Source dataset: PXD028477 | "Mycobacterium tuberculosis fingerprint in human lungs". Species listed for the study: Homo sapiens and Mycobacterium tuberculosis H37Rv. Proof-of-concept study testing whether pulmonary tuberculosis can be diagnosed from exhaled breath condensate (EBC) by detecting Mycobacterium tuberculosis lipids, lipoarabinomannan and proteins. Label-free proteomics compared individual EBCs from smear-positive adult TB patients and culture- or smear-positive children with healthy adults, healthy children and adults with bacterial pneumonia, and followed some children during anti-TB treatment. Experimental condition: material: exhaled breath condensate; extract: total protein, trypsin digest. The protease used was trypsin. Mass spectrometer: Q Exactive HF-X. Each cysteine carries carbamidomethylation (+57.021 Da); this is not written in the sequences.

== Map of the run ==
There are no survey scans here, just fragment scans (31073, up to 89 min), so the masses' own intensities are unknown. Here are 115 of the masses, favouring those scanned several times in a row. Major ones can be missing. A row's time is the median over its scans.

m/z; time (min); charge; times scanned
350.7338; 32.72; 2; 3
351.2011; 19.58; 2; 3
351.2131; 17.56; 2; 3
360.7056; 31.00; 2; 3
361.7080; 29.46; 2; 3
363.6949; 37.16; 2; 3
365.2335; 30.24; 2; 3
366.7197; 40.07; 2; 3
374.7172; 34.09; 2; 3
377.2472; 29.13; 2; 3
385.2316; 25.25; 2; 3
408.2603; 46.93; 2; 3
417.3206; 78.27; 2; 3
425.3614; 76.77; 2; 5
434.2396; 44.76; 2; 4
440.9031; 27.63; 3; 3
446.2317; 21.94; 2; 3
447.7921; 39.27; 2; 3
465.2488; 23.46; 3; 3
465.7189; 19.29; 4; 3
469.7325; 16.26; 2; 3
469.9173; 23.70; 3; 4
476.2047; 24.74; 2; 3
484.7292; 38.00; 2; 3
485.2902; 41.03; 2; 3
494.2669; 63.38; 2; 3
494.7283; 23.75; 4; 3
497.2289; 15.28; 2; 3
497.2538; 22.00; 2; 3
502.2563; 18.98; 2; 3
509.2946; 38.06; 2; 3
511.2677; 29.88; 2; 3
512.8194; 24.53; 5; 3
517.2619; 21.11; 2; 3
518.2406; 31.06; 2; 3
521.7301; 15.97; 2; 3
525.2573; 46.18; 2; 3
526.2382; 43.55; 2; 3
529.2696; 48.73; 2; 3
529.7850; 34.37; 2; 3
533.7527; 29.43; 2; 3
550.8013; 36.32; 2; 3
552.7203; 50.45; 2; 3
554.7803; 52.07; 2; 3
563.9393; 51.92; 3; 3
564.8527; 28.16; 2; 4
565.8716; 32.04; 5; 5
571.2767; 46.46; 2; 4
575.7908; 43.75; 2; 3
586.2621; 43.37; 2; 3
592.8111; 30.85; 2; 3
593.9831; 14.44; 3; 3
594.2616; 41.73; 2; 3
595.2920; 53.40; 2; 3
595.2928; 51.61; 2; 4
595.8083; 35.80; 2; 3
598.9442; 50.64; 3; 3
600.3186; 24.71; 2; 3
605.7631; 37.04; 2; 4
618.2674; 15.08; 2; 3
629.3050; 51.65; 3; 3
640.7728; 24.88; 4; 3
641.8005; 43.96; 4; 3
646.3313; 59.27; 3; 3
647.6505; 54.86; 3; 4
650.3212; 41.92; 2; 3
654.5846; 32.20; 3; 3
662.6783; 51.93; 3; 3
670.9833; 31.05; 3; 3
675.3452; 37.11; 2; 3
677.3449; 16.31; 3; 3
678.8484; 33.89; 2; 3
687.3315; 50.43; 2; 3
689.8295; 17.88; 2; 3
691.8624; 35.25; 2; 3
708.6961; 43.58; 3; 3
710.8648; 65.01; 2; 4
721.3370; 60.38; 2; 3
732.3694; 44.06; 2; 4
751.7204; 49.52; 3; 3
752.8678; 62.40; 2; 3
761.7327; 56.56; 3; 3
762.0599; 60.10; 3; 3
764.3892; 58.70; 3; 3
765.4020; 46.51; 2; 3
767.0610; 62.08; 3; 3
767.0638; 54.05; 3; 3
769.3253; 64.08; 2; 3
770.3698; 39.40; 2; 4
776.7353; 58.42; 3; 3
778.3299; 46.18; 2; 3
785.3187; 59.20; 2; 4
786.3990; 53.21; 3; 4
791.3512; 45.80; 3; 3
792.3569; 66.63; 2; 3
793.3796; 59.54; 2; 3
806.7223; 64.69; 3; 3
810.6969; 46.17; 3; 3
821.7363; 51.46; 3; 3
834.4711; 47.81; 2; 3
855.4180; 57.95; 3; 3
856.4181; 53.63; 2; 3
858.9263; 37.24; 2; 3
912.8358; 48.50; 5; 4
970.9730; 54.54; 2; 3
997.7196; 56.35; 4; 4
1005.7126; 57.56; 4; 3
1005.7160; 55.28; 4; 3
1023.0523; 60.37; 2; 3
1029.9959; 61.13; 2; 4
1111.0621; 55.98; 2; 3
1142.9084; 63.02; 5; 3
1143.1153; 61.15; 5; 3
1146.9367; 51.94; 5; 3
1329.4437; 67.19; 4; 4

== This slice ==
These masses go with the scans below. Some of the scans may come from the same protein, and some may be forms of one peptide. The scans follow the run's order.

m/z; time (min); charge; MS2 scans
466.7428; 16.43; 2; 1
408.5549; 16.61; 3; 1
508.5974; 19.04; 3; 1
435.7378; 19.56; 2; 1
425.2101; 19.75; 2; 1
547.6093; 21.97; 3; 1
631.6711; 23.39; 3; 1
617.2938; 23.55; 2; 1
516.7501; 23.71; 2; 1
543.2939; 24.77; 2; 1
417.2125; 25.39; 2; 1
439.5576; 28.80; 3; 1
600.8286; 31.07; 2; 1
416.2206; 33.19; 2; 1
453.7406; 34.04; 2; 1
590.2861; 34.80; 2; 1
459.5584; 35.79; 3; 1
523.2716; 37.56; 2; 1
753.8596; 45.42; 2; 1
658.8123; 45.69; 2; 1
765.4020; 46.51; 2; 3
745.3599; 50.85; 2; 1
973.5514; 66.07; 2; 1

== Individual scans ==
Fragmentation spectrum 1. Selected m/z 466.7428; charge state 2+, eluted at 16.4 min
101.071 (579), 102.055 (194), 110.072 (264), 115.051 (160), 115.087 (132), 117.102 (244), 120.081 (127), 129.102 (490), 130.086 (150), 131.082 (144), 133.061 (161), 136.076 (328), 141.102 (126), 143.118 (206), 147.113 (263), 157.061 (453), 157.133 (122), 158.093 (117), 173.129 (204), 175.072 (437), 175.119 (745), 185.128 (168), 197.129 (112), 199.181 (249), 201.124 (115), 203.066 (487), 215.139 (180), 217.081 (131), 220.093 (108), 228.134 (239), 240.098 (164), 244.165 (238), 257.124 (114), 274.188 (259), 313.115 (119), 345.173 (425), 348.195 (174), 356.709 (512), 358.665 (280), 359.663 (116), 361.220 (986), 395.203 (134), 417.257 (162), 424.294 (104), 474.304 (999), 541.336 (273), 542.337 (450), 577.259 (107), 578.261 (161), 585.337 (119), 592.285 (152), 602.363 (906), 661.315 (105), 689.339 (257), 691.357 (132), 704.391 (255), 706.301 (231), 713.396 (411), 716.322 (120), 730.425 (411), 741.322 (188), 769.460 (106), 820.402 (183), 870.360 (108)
Annotation: 175.12 is y1 +R | 274.19 is y2 +V | 361.22 is y3 +S | 474.30 is y4 +L | 602.36 is y5 +Q | 730.43 is y6 +Q | 203.07 is b2 +SD | 158.09 is y1-NH3 | 585.34 is y5-NH3 | 713.40 is y6-NH3 | 356.71 is y6-H2O 2+ | 313.12 is b3-H2O | 175.07 is a2 | 101.07 is imm(Q)
Candidates:
  SDQQLSVR	0.99

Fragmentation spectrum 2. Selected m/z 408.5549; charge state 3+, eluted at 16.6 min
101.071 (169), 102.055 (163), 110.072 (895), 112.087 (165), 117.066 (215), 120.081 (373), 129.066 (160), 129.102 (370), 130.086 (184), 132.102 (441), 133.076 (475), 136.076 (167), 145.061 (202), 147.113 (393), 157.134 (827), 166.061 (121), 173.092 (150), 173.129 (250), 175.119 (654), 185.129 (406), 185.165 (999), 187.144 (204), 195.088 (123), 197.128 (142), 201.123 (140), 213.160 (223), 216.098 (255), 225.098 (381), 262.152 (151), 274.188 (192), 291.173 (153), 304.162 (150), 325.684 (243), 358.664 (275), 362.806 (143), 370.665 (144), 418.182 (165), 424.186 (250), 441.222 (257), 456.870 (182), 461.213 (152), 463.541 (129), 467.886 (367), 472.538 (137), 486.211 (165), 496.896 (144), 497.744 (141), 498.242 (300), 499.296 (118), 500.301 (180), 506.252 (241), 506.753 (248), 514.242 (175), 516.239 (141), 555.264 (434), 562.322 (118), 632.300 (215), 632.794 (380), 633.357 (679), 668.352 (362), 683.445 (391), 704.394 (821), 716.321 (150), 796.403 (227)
Annotation: 175.12 is y1 +R | 304.16 is y2 +E | 441.22 is y3 +H | 555.26 is y4 +N | 668.35 is y5 +L | 796.40 is y6 +Q | 506.25 is y8 2+ +TN | 213.16 is b2 +LV | 497.74 is y8-NH3 2+ | 185.17 is a2 | 101.07 is imm(Q) | 102.06 is imm(E) | 110.07 is imm(H) | 112.09 is imm(R-NH3) | 506.75 is y8 2+ isotope
Candidates:
  LVTNQLNHER	0.99

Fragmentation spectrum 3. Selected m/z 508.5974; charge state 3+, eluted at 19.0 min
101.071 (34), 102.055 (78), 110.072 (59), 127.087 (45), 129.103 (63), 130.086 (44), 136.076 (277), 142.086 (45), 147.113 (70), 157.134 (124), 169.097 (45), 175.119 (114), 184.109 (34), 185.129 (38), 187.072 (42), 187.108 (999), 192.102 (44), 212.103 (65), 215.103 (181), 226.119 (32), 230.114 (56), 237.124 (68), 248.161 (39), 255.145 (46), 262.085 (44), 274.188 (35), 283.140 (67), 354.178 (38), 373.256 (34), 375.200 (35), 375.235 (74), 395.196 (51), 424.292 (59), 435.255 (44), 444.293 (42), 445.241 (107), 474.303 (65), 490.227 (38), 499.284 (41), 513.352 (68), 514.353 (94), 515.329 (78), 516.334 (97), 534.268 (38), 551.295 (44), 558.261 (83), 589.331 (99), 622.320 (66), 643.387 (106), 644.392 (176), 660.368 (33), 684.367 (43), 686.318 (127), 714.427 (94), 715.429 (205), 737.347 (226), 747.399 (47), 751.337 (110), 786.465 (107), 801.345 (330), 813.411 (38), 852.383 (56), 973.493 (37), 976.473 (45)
Annotation: 175.12 is y1 +R | 274.19 is y2 +V | 375.24 is y3 +T | 474.30 is y4 +V | 589.33 is y5 +D | 660.37 is y6 +A | 747.40 is y7 +S | 973.49 is y9 +PE | 185.13 is b2 +AI | 551.30 is b5 +QHT | 534.27 is b5-NH3 | 157.13 is a2 | 101.07 is imm(Q) | 102.06 is imm(E) | 110.07 is imm(H)
Candidates:
  AIQHTPESADVTVR	0.90

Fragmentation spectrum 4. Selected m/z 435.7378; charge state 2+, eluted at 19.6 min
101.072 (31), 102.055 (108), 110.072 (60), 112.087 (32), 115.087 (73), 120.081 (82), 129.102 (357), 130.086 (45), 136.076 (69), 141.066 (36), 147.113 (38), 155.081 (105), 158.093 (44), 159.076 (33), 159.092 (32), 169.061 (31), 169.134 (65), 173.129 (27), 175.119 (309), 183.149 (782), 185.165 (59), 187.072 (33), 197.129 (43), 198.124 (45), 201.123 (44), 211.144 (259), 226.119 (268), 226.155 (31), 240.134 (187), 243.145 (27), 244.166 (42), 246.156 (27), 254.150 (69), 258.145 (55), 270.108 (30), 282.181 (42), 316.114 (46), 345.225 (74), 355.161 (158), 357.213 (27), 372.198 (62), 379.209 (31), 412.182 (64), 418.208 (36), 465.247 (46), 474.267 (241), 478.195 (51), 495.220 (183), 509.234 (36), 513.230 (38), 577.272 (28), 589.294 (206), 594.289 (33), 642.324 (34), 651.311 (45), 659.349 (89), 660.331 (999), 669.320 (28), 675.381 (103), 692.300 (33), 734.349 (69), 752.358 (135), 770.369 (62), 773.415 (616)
Annotation: 175.12 is y1 +R | 246.16 is y2 +A | 345.23 is y3 +V | 474.27 is y4 +E | 589.29 is y5 +D | 660.33 is y6 +A | 773.42 is y7 +L | 211.14 is b2 +PL | 282.18 is b3 +A | 158.09 is y1-NH3 | 642.32 is y6-H2O | 183.15 is a2 | 159.08 is int. AD-CO | 187.07 is int. AD | 316.11 is int. ADE | 102.06 is imm(E) | 112.09 is imm(R-NH3)
Candidates:
  PLADEVAR	0.99

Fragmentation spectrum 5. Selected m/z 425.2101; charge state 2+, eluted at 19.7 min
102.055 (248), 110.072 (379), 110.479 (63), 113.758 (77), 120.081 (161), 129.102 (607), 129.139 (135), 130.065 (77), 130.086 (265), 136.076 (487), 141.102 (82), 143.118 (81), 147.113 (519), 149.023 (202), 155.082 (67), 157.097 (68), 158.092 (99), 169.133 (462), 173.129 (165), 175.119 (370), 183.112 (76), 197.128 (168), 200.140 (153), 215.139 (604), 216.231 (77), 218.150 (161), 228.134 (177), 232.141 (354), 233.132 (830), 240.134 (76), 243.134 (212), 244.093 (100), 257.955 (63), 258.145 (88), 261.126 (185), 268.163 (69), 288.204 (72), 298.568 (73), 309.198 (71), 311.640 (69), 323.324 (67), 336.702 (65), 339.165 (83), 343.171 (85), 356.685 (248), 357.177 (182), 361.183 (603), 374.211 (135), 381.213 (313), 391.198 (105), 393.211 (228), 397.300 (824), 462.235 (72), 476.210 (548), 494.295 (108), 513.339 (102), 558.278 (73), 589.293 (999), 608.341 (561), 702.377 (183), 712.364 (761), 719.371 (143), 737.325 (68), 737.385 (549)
Annotation: 175.12 is y1 +R | 232.14 is y2 +G | 361.18 is y3 +E | 476.21 is y4 +D | 589.29 is y5 +L | 702.38 is y6 +L | 261.13 is b2 +M(+15.99)L | 374.21 is b3 +L | 158.09 is y1-NH3 | 343.17 is y3-H2O | 197.13 is b2-CH4SO | 233.13 is a2 | 393.21 is precursor-CH4SO 2+ | 102.06 is imm(E)
Candidates:
  M(+15.99)LLDEGR	0.99

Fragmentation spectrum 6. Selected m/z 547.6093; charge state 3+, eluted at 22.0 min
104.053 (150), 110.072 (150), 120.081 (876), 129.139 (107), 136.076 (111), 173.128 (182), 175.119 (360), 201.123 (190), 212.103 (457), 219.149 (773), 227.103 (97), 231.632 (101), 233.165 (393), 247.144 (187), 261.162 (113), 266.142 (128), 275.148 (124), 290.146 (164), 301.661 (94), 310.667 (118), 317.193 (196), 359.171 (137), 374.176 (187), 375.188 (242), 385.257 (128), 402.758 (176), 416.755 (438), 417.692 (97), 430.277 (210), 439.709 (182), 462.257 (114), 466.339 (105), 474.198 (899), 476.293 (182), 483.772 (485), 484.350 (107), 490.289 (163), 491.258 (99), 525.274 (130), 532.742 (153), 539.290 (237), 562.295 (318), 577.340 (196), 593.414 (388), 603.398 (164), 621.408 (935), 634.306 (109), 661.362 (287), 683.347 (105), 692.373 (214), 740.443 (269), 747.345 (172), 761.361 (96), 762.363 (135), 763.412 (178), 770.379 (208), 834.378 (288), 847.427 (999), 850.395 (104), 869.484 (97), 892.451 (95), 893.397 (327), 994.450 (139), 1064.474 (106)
Annotation: 175.12 is y1 +R | 317.19 is y3 +AA | 430.28 is y4 +L | 577.34 is y5 +F | 692.37 is y6 +D | 763.41 is y7 +A | 892.45 is y8 +E | 462.26 is b4 | 231.63 is b4 2+ | 275.15 is b5 2+ +S | 310.67 is b6 2+ +A | 375.19 is b7 2+ +E | 439.71 is b8 2+ +E | 1064.47 is b10 +AD | 532.74 is b10 2+ | 266.14 is b5-H2O 2+ | 301.66 is b6-H2O 2+ | 110.07 is imm(H) | 120.08 is imm(F)
Candidates:
  ARPHSAEEADFLAAR	0.99

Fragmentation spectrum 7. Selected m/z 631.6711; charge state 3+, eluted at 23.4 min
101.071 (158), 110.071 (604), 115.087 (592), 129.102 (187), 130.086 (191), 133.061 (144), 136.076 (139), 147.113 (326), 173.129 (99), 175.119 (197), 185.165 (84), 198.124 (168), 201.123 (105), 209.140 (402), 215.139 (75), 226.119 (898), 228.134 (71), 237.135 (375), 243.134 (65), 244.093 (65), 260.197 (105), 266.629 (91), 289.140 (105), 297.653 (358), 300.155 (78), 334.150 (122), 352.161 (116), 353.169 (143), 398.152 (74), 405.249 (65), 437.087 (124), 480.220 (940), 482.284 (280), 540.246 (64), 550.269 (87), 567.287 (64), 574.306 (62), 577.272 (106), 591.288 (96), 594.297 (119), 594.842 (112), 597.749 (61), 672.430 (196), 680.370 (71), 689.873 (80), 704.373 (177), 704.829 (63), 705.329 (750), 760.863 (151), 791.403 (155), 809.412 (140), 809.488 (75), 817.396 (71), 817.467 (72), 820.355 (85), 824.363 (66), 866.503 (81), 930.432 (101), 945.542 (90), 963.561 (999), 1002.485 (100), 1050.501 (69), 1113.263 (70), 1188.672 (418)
Annotation: 147.11 is y1 +K | 260.20 is y2 +I | 672.43 is y6 | 809.49 is y7 +H | 405.25 is y7 2+ | 866.50 is y8 +G | 963.56 is y9 +P | 482.28 is y9 2+ | 1188.67 is y11 +PQ | 594.84 is y11 2+ | 237.14 is b2 +HV | 352.16 is b3 +D | 480.22 is b4 +Q | 577.27 is b5 +P | 289.14 is b5 2+ | 705.33 is b6 +Q | 353.17 is b6 2+ | 930.43 is b8 +PQ | 760.86 is b14 2+ | 817.40 is b15 2+ +L | 129.10 is y1-H2O | 130.09 is y1-NH3 | 945.54 is y9-H2O | 334.15 is b3-H2O | 209.14 is a2 | 198.12 is int. QP-CO | 215.14 is int. EL-CO | 226.12 is int. QP | 243.13 is int. EL | 244.09 is int. DQ | 300.16 is int. GEL | 591.29 is int. PGHGEL | 101.07 is imm(Q) | 110.07 is imm(H)
Candidates:
  HVDQPQPQPGHGELLIK	0.99

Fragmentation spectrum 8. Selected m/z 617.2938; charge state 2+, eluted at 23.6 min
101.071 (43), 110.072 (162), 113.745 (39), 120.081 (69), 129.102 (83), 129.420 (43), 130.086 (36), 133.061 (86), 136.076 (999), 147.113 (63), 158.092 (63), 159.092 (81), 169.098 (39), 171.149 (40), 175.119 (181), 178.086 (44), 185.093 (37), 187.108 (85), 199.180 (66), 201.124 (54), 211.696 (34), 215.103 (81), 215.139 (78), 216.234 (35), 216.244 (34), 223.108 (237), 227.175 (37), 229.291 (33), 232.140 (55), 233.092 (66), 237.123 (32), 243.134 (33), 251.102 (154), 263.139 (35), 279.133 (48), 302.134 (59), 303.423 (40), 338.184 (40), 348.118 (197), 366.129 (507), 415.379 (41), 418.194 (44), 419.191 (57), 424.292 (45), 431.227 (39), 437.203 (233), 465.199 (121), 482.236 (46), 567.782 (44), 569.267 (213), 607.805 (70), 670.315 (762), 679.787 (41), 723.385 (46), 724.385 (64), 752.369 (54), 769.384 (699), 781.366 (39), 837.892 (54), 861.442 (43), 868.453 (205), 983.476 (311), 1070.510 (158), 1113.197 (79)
Annotation: 175.12 is y1 +R | 232.14 is y2 +G | 482.24 is y4 +SY | 569.27 is y5 +S | 670.32 is y6 +T | 769.38 is y7 +V | 868.45 is y8 +V | 983.48 is y9 +D | 1070.51 is y10 +S | 251.10 is b2 +YS | 366.13 is b3 +D | 465.20 is b4 +V | 158.09 is y1-NH3 | 233.09 is b2-H2O | 348.12 is b3-H2O | 223.11 is a2 | 437.20 is a4 | 187.11 is int. DV-CO | 201.12 is int. VT | 215.10 is int. DV | 302.13 is int. SDV | 136.08 is imm(Y)
Candidates:
  YSDVVTSSYGR	0.99

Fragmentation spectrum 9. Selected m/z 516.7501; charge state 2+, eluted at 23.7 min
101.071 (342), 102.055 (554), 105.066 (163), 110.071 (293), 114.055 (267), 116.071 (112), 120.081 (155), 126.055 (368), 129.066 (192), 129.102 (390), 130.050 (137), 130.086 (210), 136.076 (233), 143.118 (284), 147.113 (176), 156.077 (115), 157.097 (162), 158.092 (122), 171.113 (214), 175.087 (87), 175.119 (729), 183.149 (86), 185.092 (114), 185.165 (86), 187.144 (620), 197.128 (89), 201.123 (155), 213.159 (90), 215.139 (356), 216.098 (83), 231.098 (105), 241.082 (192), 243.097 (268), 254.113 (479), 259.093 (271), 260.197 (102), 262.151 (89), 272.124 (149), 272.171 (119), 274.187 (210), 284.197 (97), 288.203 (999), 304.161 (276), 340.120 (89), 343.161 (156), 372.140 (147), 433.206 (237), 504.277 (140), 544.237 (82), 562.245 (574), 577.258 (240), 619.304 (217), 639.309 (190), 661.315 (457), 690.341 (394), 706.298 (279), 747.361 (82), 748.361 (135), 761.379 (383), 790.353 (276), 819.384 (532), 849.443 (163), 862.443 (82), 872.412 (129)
Annotation: 175.12 is y1 +R | 288.20 is y2 +I | 504.28 is y4 +TD | 619.30 is y5 +D | 690.34 is y6 +A | 761.38 is y7 +A | 272.12 is b2 +(+42.01)-TQ | 343.16 is b3 +A | 158.09 is y1-NH3 | 872.41 is y8-NH3 | 254.11 is b2-H2O | 116.07 is a1 | 101.07 is imm(Q)
Candidates:
  (+42.01)-TQAADTDIR	0.99

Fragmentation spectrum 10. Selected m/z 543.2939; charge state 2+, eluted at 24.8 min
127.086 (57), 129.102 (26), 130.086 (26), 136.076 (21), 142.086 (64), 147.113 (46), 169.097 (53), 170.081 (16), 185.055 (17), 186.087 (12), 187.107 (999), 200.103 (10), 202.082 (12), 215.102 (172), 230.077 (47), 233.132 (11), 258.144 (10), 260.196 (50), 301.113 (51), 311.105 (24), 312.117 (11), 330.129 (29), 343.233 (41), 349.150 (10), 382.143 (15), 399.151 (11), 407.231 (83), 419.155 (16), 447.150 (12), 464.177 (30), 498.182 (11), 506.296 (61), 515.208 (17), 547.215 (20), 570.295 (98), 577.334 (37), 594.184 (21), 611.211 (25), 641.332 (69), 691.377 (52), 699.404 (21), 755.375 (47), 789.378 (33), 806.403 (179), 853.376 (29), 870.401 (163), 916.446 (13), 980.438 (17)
Annotation: none made
Candidates: not identified
Part of the spectrum fits: DVDNAYM(+15.99)IK [z=2] - 147.11 is y1 | 215.10 is b2 | 260.20 is y2 | 330.13 is b3 | 407.23 is y3 | 515.21 is b5 | 570.30 is y4 | 641.33 is y5 | 755.38 is y6 | 870.40 is y7

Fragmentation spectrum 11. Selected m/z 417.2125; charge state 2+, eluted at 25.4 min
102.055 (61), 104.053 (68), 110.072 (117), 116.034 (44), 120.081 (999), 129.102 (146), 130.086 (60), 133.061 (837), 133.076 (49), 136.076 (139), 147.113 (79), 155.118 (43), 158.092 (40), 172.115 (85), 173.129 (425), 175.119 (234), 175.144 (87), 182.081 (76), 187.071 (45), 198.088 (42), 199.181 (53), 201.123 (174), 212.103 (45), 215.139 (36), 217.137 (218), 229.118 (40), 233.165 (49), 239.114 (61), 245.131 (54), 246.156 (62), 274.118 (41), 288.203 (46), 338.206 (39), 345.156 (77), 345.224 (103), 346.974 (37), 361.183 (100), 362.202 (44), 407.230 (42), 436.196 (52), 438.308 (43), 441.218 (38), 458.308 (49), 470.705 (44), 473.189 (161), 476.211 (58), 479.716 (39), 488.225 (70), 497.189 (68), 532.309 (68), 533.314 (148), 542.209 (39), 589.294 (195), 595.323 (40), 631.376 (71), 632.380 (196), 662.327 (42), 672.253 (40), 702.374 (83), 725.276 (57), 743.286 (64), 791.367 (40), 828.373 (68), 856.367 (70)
Compared with scan 5, the neutral mass is about 16.00 Da lighter. Recurring here: that scan's y1, y3, y4, y5 and y6. Shifted by that mass: that scan's b2 to 245.13.
Annotation: 175.12 is y1 +R | 361.18 is y3 +EG | 476.21 is y4 +D | 589.29 is y5 +L | 702.37 is y6 +L | 245.13 is b2 +ML | 158.09 is y1-NH3 | 217.14 is a2 | 102.06 is imm(E) | 104.05 is imm(M)
Candidates:
  MLLDEGR	0.99

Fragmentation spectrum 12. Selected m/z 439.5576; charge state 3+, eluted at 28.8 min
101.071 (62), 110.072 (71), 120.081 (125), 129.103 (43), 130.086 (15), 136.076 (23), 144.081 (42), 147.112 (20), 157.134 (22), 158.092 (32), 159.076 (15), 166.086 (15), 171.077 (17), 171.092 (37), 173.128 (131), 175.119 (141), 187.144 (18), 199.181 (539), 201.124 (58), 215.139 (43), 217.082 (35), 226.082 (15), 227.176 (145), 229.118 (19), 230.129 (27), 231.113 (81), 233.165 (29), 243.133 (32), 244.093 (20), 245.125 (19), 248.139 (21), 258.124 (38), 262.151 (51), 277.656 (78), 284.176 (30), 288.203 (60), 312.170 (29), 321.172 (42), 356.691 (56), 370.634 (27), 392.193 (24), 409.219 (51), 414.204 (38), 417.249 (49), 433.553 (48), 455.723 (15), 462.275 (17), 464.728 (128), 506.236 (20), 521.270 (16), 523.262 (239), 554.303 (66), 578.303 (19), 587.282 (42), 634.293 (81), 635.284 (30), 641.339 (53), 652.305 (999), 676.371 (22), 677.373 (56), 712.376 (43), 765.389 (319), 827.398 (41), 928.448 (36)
Annotation: 175.12 is y1 +R | 288.20 is y2 +L | 417.25 is y3 +E | 554.30 is y4 +H | 277.66 is y4 2+ | 641.34 is y5 +S | 321.17 is y5 2+ | 712.38 is y6 +A | 356.69 is y6 2+ | 827.40 is y7 +D | 414.20 is y7 2+ | 928.45 is y8 +T | 464.73 is y8 2+ | 521.27 is y9 2+ +I | 158.09 is y1-NH3 | 312.17 is y5-H2O 2+ | 455.72 is y8-H2O 2+ | 258.12 is b2-H2O | 587.28 is b5-H2O | 101.07 is a1 | 248.14 is a2 | 433.55 is precursor-H2O 3+ | 110.07 is imm(H) | 120.08 is imm(F)
Candidates:
  QFITDASHELR	0.99

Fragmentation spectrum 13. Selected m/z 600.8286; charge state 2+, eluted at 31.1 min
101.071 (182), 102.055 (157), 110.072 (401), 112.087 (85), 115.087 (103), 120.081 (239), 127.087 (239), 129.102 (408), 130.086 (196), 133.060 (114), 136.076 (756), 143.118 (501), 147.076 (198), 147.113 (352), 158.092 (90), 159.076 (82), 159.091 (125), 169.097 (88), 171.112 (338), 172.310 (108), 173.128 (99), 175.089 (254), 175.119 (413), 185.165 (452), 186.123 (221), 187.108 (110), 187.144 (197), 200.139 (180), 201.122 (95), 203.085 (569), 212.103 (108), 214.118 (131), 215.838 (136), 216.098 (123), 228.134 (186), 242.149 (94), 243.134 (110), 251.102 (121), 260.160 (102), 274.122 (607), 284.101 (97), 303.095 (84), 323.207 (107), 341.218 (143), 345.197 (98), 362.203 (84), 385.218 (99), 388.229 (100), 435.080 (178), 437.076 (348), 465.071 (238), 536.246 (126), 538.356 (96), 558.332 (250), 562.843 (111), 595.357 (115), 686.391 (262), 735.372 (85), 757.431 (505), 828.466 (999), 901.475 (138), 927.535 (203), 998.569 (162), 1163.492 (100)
Annotation: 175.12 is y1 +R | 388.23 is y4 +AAA | 558.33 is y6 +GL | 686.39 is y7 +Q | 757.43 is y8 +A | 828.47 is y9 +A | 927.54 is y10 +V | 998.57 is y11 +A | 203.09 is b2 +AM | 274.12 is b3 +A | 158.09 is y1-NH3 | 175.09 is a2 | 214.12 is int. AAA | 242.15 is int. AVA | 101.07 is imm(Q) | 112.09 is imm(R-NH3)
Candidates:
  AMAVAAQGLAAAR	0.99

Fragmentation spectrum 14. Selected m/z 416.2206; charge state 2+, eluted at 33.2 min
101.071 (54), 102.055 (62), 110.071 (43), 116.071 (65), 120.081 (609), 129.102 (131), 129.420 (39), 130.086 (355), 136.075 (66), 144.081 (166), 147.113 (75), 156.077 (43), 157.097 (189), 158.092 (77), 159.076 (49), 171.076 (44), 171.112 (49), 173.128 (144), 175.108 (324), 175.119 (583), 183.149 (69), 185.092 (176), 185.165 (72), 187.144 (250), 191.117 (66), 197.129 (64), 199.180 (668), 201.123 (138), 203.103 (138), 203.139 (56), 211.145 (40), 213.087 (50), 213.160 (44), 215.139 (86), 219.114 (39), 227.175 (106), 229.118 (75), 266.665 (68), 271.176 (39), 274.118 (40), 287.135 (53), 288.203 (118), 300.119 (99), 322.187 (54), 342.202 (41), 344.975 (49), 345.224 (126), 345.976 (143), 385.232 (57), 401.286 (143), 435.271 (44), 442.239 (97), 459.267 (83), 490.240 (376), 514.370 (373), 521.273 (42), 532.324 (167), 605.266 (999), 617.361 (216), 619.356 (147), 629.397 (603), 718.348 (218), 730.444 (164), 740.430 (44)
Annotation: 175.12 is y1 +R | 322.19 is y2 +F | 435.27 is y3 +L | 532.32 is y4 +P | 266.67 is y4 2+ | 619.36 is y5 +S | 213.09 is b2 +DP | 300.12 is b3 +S | 158.09 is y1-NH3 | 185.09 is a2 | 120.08 is imm(F)
Candidates:
  DPSPLFR	0.98

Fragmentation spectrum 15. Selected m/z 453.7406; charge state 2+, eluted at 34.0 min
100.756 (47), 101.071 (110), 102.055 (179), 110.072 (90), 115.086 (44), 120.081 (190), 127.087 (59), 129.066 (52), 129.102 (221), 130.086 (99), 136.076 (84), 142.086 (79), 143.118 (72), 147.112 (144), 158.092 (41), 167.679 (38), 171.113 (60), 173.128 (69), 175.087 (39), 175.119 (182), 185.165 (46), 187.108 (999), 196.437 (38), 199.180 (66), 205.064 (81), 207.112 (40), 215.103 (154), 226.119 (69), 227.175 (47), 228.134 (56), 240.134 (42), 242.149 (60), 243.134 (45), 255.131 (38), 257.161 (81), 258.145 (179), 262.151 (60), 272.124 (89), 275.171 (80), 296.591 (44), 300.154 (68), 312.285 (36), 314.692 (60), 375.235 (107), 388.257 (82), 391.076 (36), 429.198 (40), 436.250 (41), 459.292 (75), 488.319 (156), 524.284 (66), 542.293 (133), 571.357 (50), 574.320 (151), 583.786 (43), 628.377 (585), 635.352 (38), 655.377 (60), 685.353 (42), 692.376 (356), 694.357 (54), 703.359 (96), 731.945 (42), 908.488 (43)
Annotation: 175.12 is y1 +R | 262.15 is y2 +S | 375.24 is y3 +L | 488.32 is y4 +L | 635.35 is y5 +M(+15.99) | 692.38 is y6 +G | 215.10 is b2 +DV | 272.12 is b3 +G | 158.09 is y1-NH3 | 571.36 is y5-CH4SO | 628.38 is y6-CH4SO | 187.11 is a2
Candidates:
  DVGM(+15.99)LLSR	0.99
Likely co-fragmented peptide: NKLEGLEDALQK [z=3] - 147.11 is y1 | 275.17 is y2 | 388.26 is y3 | 459.29 is y4 | 542.29 is b5 | 574.32 is y5 | 655.38 is b6 | 703.36 is y6

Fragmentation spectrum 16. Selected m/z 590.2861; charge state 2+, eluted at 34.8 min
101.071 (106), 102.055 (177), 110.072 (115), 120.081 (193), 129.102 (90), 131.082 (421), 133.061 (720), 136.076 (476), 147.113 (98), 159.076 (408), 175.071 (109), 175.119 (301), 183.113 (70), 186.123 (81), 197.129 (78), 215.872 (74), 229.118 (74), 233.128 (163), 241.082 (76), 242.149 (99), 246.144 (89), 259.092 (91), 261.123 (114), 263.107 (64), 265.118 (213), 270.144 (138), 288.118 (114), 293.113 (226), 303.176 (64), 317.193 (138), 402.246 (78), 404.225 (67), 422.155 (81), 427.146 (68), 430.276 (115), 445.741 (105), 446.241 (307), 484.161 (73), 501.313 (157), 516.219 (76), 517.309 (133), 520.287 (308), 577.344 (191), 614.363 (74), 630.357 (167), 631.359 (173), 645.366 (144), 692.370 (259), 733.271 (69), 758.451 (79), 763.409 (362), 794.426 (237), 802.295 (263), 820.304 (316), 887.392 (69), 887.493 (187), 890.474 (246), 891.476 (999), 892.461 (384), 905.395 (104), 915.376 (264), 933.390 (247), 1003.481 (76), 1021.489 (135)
Against scan 6, the neutral mass is about 461.25 Da lighter. Shared peaks include scan 6's y1, y3, y4, y5, y6 and y7.
Annotation: 175.12 is y1 +R | 317.19 is y3 +AA | 430.28 is y4 +L | 577.34 is y5 +F | 692.37 is y6 +D | 763.41 is y7 +A | 1021.49 is y9 +EE | 159.08 is b2 +SA | 288.12 is b3 +E | 1003.48 is y9-H2O | 131.08 is a2 | 102.06 is imm(E) | 120.08 is imm(F)
Candidates:
  SAEEADFLAAR	0.99

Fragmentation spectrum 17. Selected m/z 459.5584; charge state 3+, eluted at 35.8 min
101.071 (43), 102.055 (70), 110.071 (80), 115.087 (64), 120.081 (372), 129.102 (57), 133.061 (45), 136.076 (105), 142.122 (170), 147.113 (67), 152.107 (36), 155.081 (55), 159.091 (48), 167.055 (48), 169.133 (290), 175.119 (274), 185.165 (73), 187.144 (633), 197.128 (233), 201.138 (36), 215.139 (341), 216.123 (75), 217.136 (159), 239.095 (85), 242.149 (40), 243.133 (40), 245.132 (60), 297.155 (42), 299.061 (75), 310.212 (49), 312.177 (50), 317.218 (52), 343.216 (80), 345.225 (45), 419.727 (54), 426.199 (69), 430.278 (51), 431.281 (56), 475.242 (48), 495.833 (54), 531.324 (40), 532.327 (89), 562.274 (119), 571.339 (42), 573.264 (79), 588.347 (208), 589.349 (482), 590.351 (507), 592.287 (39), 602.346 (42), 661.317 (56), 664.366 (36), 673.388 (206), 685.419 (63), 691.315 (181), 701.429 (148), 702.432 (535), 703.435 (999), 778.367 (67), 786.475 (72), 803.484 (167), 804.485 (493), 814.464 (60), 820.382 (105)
Annotation: 175.12 is y1 +R | 312.18 is y2 +H | 475.24 is y3 +Y | 562.27 is y4 +S | 691.32 is y5 +E | 155.08 is b2 +PG | 297.16 is b4 +AA | 426.20 is b5 +E | 573.26 is b6 +F | 102.06 is imm(E) | 110.07 is imm(H) | 120.08 is imm(F) | 136.08 is imm(Y)
Candidates:
  PGAAEFLESYHR	0.98

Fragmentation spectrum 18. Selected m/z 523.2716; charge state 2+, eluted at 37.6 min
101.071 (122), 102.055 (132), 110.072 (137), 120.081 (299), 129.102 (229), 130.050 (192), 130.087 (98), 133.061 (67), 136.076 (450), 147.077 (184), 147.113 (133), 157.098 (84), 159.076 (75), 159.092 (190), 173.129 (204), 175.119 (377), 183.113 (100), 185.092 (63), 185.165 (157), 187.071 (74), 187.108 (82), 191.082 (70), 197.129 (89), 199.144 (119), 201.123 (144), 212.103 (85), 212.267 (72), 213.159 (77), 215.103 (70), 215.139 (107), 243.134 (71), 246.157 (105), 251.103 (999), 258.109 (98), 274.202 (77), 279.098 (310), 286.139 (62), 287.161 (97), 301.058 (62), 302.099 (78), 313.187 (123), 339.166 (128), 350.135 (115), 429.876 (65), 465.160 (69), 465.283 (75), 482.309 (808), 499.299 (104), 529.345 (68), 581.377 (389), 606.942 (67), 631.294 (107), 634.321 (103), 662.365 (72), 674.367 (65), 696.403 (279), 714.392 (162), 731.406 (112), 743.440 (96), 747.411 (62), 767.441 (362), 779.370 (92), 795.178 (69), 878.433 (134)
Annotation: 175.12 is y1 +R | 482.31 is y4 +PPL | 581.38 is y5 +V | 696.40 is y6 +D | 767.44 is y7 +A | 279.10 is b2 +DY | 350.14 is b3 +A | 465.16 is b4 +D | 465.28 is y4-NH3 | 251.10 is a2 | 159.08 is int. AD-CO | 187.07 is int. AD | 187.11 is int. DV-CO | 197.13 is int. VP | 215.10 is int. DV | 286.14 is int. ADV | 136.08 is imm(Y)
Candidates:
  DYADVPPLR	0.99

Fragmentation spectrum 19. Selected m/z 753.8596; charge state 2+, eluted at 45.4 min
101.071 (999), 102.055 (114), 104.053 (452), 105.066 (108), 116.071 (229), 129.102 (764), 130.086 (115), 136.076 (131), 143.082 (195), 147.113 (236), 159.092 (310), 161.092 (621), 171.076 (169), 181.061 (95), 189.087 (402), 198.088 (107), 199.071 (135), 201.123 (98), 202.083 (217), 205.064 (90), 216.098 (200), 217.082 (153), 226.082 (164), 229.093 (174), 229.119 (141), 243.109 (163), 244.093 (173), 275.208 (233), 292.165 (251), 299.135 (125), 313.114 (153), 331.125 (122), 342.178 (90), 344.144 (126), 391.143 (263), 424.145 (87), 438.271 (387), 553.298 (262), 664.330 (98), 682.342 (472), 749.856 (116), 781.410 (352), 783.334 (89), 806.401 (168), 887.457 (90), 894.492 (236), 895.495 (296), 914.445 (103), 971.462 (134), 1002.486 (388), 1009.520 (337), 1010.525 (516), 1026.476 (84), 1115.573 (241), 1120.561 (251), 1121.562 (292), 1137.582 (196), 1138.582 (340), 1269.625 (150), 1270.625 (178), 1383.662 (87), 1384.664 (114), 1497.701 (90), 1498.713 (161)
Annotation: 887.46 is y7 | 1002.49 is y8 +D | 1115.57 is y9 +I | 205.06 is b2 +M(+15.99)G | 391.14 is b3 +W | 101.07 is imm(Q) | 102.06 is imm(E) | 104.05 is imm(M) | 159.09 is imm(W)
Candidates:
  M(+15.99)GWIDDEQLVQR with an M+1 precursor	0.55

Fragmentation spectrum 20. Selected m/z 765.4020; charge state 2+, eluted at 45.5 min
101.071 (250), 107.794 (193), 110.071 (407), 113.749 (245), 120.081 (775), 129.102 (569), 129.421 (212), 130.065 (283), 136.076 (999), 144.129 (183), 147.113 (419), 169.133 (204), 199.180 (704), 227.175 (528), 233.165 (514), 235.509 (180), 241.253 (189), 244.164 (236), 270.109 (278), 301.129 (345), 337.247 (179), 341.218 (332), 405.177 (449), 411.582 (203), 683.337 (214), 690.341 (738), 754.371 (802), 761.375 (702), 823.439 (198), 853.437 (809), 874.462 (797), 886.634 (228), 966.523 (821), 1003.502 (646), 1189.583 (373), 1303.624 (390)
Annotation: 147.11 is y1 +K | 244.16 is y2 +P | 690.34 is y7 | 761.38 is y8 +A | 874.46 is y9 +L | 1003.50 is y10 +E | 1189.58 is y11 +W | 1303.62 is y12 +N | 227.18 is b2 +LI | 341.22 is b3 +N | 129.10 is y1-H2O | 823.44 is b7-NH3 | 199.18 is a2 | 101.07 is imm(Q)
Candidates:
  LINWELASSQSGPK	0.99

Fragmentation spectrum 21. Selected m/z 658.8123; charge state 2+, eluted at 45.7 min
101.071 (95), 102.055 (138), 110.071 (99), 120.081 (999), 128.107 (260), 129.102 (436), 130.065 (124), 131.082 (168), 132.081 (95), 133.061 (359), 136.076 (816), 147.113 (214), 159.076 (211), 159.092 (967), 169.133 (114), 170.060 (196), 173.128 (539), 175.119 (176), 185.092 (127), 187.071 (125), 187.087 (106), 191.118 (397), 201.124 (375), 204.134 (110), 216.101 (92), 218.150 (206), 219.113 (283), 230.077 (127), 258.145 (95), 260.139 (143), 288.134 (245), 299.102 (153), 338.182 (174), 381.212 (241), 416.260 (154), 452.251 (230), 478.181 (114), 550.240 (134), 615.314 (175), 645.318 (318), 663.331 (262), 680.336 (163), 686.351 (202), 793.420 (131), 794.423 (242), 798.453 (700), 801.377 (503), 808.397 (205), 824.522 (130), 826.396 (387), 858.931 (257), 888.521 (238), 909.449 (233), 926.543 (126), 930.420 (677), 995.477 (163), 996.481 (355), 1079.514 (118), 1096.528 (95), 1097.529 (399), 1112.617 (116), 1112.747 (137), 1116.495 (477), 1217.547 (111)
Annotation: 147.11 is y1 +K | 218.15 is y2 +A | 381.21 is y3 +Y | 452.25 is y4 +A | 615.31 is y5 +Y | 686.35 is y6 +A | 801.38 is y7 +D | 930.42 is y8 +E | 1116.50 is y9 +W | 1217.55 is y10 +T | 201.12 is b2 +VT | 129.10 is y1-H2O | 550.24 is y9-NH3 2+ | 173.13 is a2 | 102.06 is imm(E) | 136.08 is imm(Y) | 159.09 is imm(W)
Candidates:
  VTWEDAYAYAK	0.99
Likely co-fragmented peptide: FATSDLNDLYR [z=2] - 175.12 is y1 | 219.11 is b2 | 338.18 is y2 | 680.34 is y5 | 793.42 is y6 | 995.48 is y8 | 1096.53 is y9

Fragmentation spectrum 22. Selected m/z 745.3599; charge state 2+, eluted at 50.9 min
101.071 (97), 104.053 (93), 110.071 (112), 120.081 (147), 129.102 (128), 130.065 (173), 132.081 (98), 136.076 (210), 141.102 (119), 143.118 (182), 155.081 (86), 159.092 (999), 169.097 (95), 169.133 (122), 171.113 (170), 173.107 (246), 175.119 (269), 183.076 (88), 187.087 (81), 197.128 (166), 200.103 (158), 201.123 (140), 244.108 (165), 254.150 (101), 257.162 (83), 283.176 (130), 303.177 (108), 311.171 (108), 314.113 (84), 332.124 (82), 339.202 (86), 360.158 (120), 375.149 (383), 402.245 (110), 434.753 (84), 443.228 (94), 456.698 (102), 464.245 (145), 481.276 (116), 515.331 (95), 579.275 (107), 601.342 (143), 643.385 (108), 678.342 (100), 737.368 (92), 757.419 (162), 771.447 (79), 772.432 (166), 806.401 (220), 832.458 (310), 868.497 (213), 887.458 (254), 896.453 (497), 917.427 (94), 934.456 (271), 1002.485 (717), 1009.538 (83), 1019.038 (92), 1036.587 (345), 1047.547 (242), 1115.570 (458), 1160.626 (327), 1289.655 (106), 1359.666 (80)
Annotation: 175.12 is y1 +R | 303.18 is y2 +Q | 402.25 is y3 +V | 515.33 is y4 +L | 643.39 is y5 +Q | 772.43 is y6 +E | 887.46 is y7 +D | 1002.49 is y8 +D | 1115.57 is y9 +I | 375.15 is b3 +MGW | 101.07 is imm(Q) | 104.05 is imm(M) | 159.09 is imm(W)
Candidates:
  MGWIDDEQLVQR	0.99

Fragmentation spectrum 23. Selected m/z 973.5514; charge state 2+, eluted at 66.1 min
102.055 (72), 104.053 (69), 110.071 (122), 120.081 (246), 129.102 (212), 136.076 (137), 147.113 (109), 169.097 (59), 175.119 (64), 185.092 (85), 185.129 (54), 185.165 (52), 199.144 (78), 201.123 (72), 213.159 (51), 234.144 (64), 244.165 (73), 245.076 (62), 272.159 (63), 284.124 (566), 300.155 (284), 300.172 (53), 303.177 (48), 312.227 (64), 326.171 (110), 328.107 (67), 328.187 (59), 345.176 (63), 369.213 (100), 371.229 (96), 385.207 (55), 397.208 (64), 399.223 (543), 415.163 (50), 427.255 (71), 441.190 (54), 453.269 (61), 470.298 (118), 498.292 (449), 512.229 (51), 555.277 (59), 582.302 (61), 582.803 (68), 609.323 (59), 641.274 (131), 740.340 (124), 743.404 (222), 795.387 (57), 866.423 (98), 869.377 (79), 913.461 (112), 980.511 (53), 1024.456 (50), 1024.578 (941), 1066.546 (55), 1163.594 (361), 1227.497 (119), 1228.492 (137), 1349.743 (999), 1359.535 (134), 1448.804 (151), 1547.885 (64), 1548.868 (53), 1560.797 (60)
Annotation: 175.12 is y1 +R | 303.18 is y2 +Q | 743.40 is y6 | 1024.58 is y9 +PAL | 1349.74 is y12 +PLD | 1448.80 is y13 +V | 1547.89 is y14 +V | 300.16 is b3 +ADL | 399.22 is b4 +V | 498.29 is b5 +V | 272.16 is a3 | 371.23 is a4 | 470.30 is a5 | 169.10 is int. PA | 185.13 is int. AL | 185.17 is int. LV-CO | 199.14 is int. VV | 213.16 is int. LV | 284.12 is int. DPA | 312.23 is int. LVV | 326.17 is int. PLD | 328.19 is int. DLV | 397.21 is int. LDPA | 427.26 is int. DLVV | 102.06 is imm(E)
Candidates:
  ADLVVVPLDPALPITEQR	0.90

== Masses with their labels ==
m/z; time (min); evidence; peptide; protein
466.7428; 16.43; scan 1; SDQQLSVR; Rv1421
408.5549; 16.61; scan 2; LVTNQLNHER; fadE26
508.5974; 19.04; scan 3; AIQHTPESADVTVR; phoR
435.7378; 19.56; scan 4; PLADEVAR; nuoG
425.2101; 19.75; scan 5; M(+15.99)LLDEGR; nuoG
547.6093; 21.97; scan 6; ARPHSAEEADFLAAR; nuoG
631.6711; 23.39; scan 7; HVDQPQPQPGHGELLIK; qor
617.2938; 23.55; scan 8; YSDVVTSSYGR; Rv2569c
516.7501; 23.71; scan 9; (+42.01)-TQAADTDIR; nuoG
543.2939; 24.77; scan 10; unknown; -
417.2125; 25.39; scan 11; MLLDEGR; nuoG
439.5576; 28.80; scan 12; QFITDASHELR; phoR
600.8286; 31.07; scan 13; AMAVAAQGLAAAR; nuoG
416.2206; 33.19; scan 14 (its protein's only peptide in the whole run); DPSPLFR; Possible oxidoreductase (P96816) (rests on one peptide)
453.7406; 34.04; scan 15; DVGM(+15.99)LLSR; phoR
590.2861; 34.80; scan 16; SAEEADFLAAR; nuoG
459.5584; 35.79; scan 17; PGAAEFLESYHR; Rv1421
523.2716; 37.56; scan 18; DYADVPPLR; Rv2569c
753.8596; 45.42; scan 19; M(+15.99)GWIDDEQLVQR with an M+1 precursor (uncertain); rmlA, if the peptide is right
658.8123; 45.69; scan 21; VTWEDAYAYAK; nuoG
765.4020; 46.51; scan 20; LINWELASSQSGPK; fadE26
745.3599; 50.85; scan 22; MGWIDDEQLVQR; rmlA
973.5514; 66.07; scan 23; ADLVVVPLDPALPITEQR; fadD7

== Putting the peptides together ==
- Scans 1 and 17: 2 peptides of Nucleotide-binding protein Rv1421 (Rv1421, P9WFQ3, Mycobacterium tuberculosis). These scans cover residues 231-242 and 285-292 of its 301 residues.
- Scans 2 and 20: 2 peptides of Acyl-CoA dehydrogenase FadE26 (fadE26, I6YCA3, Mycobacterium tuberculosis). These scans cover residues 239-248 and 301-314 of its 400 residues.
- Scans 3, 12 and 15: 3 peptides of histidine kinase (phoR, P71815, Mycobacterium tuberculosis). These scans cover residues 252-262, 282-289 and 374-387 of its 485 residues.
- Scans 4, 5, 6, 9, 11, 13, 16 and 21: 7 peptides of NADH-quinone oxidoreductase subunit G (nuoG, P9WIV9, Mycobacterium tuberculosis). These scans cover residues 2-10, 314-326, 337-347, 362-376, 527-534 and 713-719 of its 806 residues.
- Scans 8 and 18: 2 peptides of Uncharacterized protein Rv2569c (Rv2569c, P9WL93, Mycobacterium tuberculosis). These scans cover residues 27-37 and 278-286 of its 314 residues.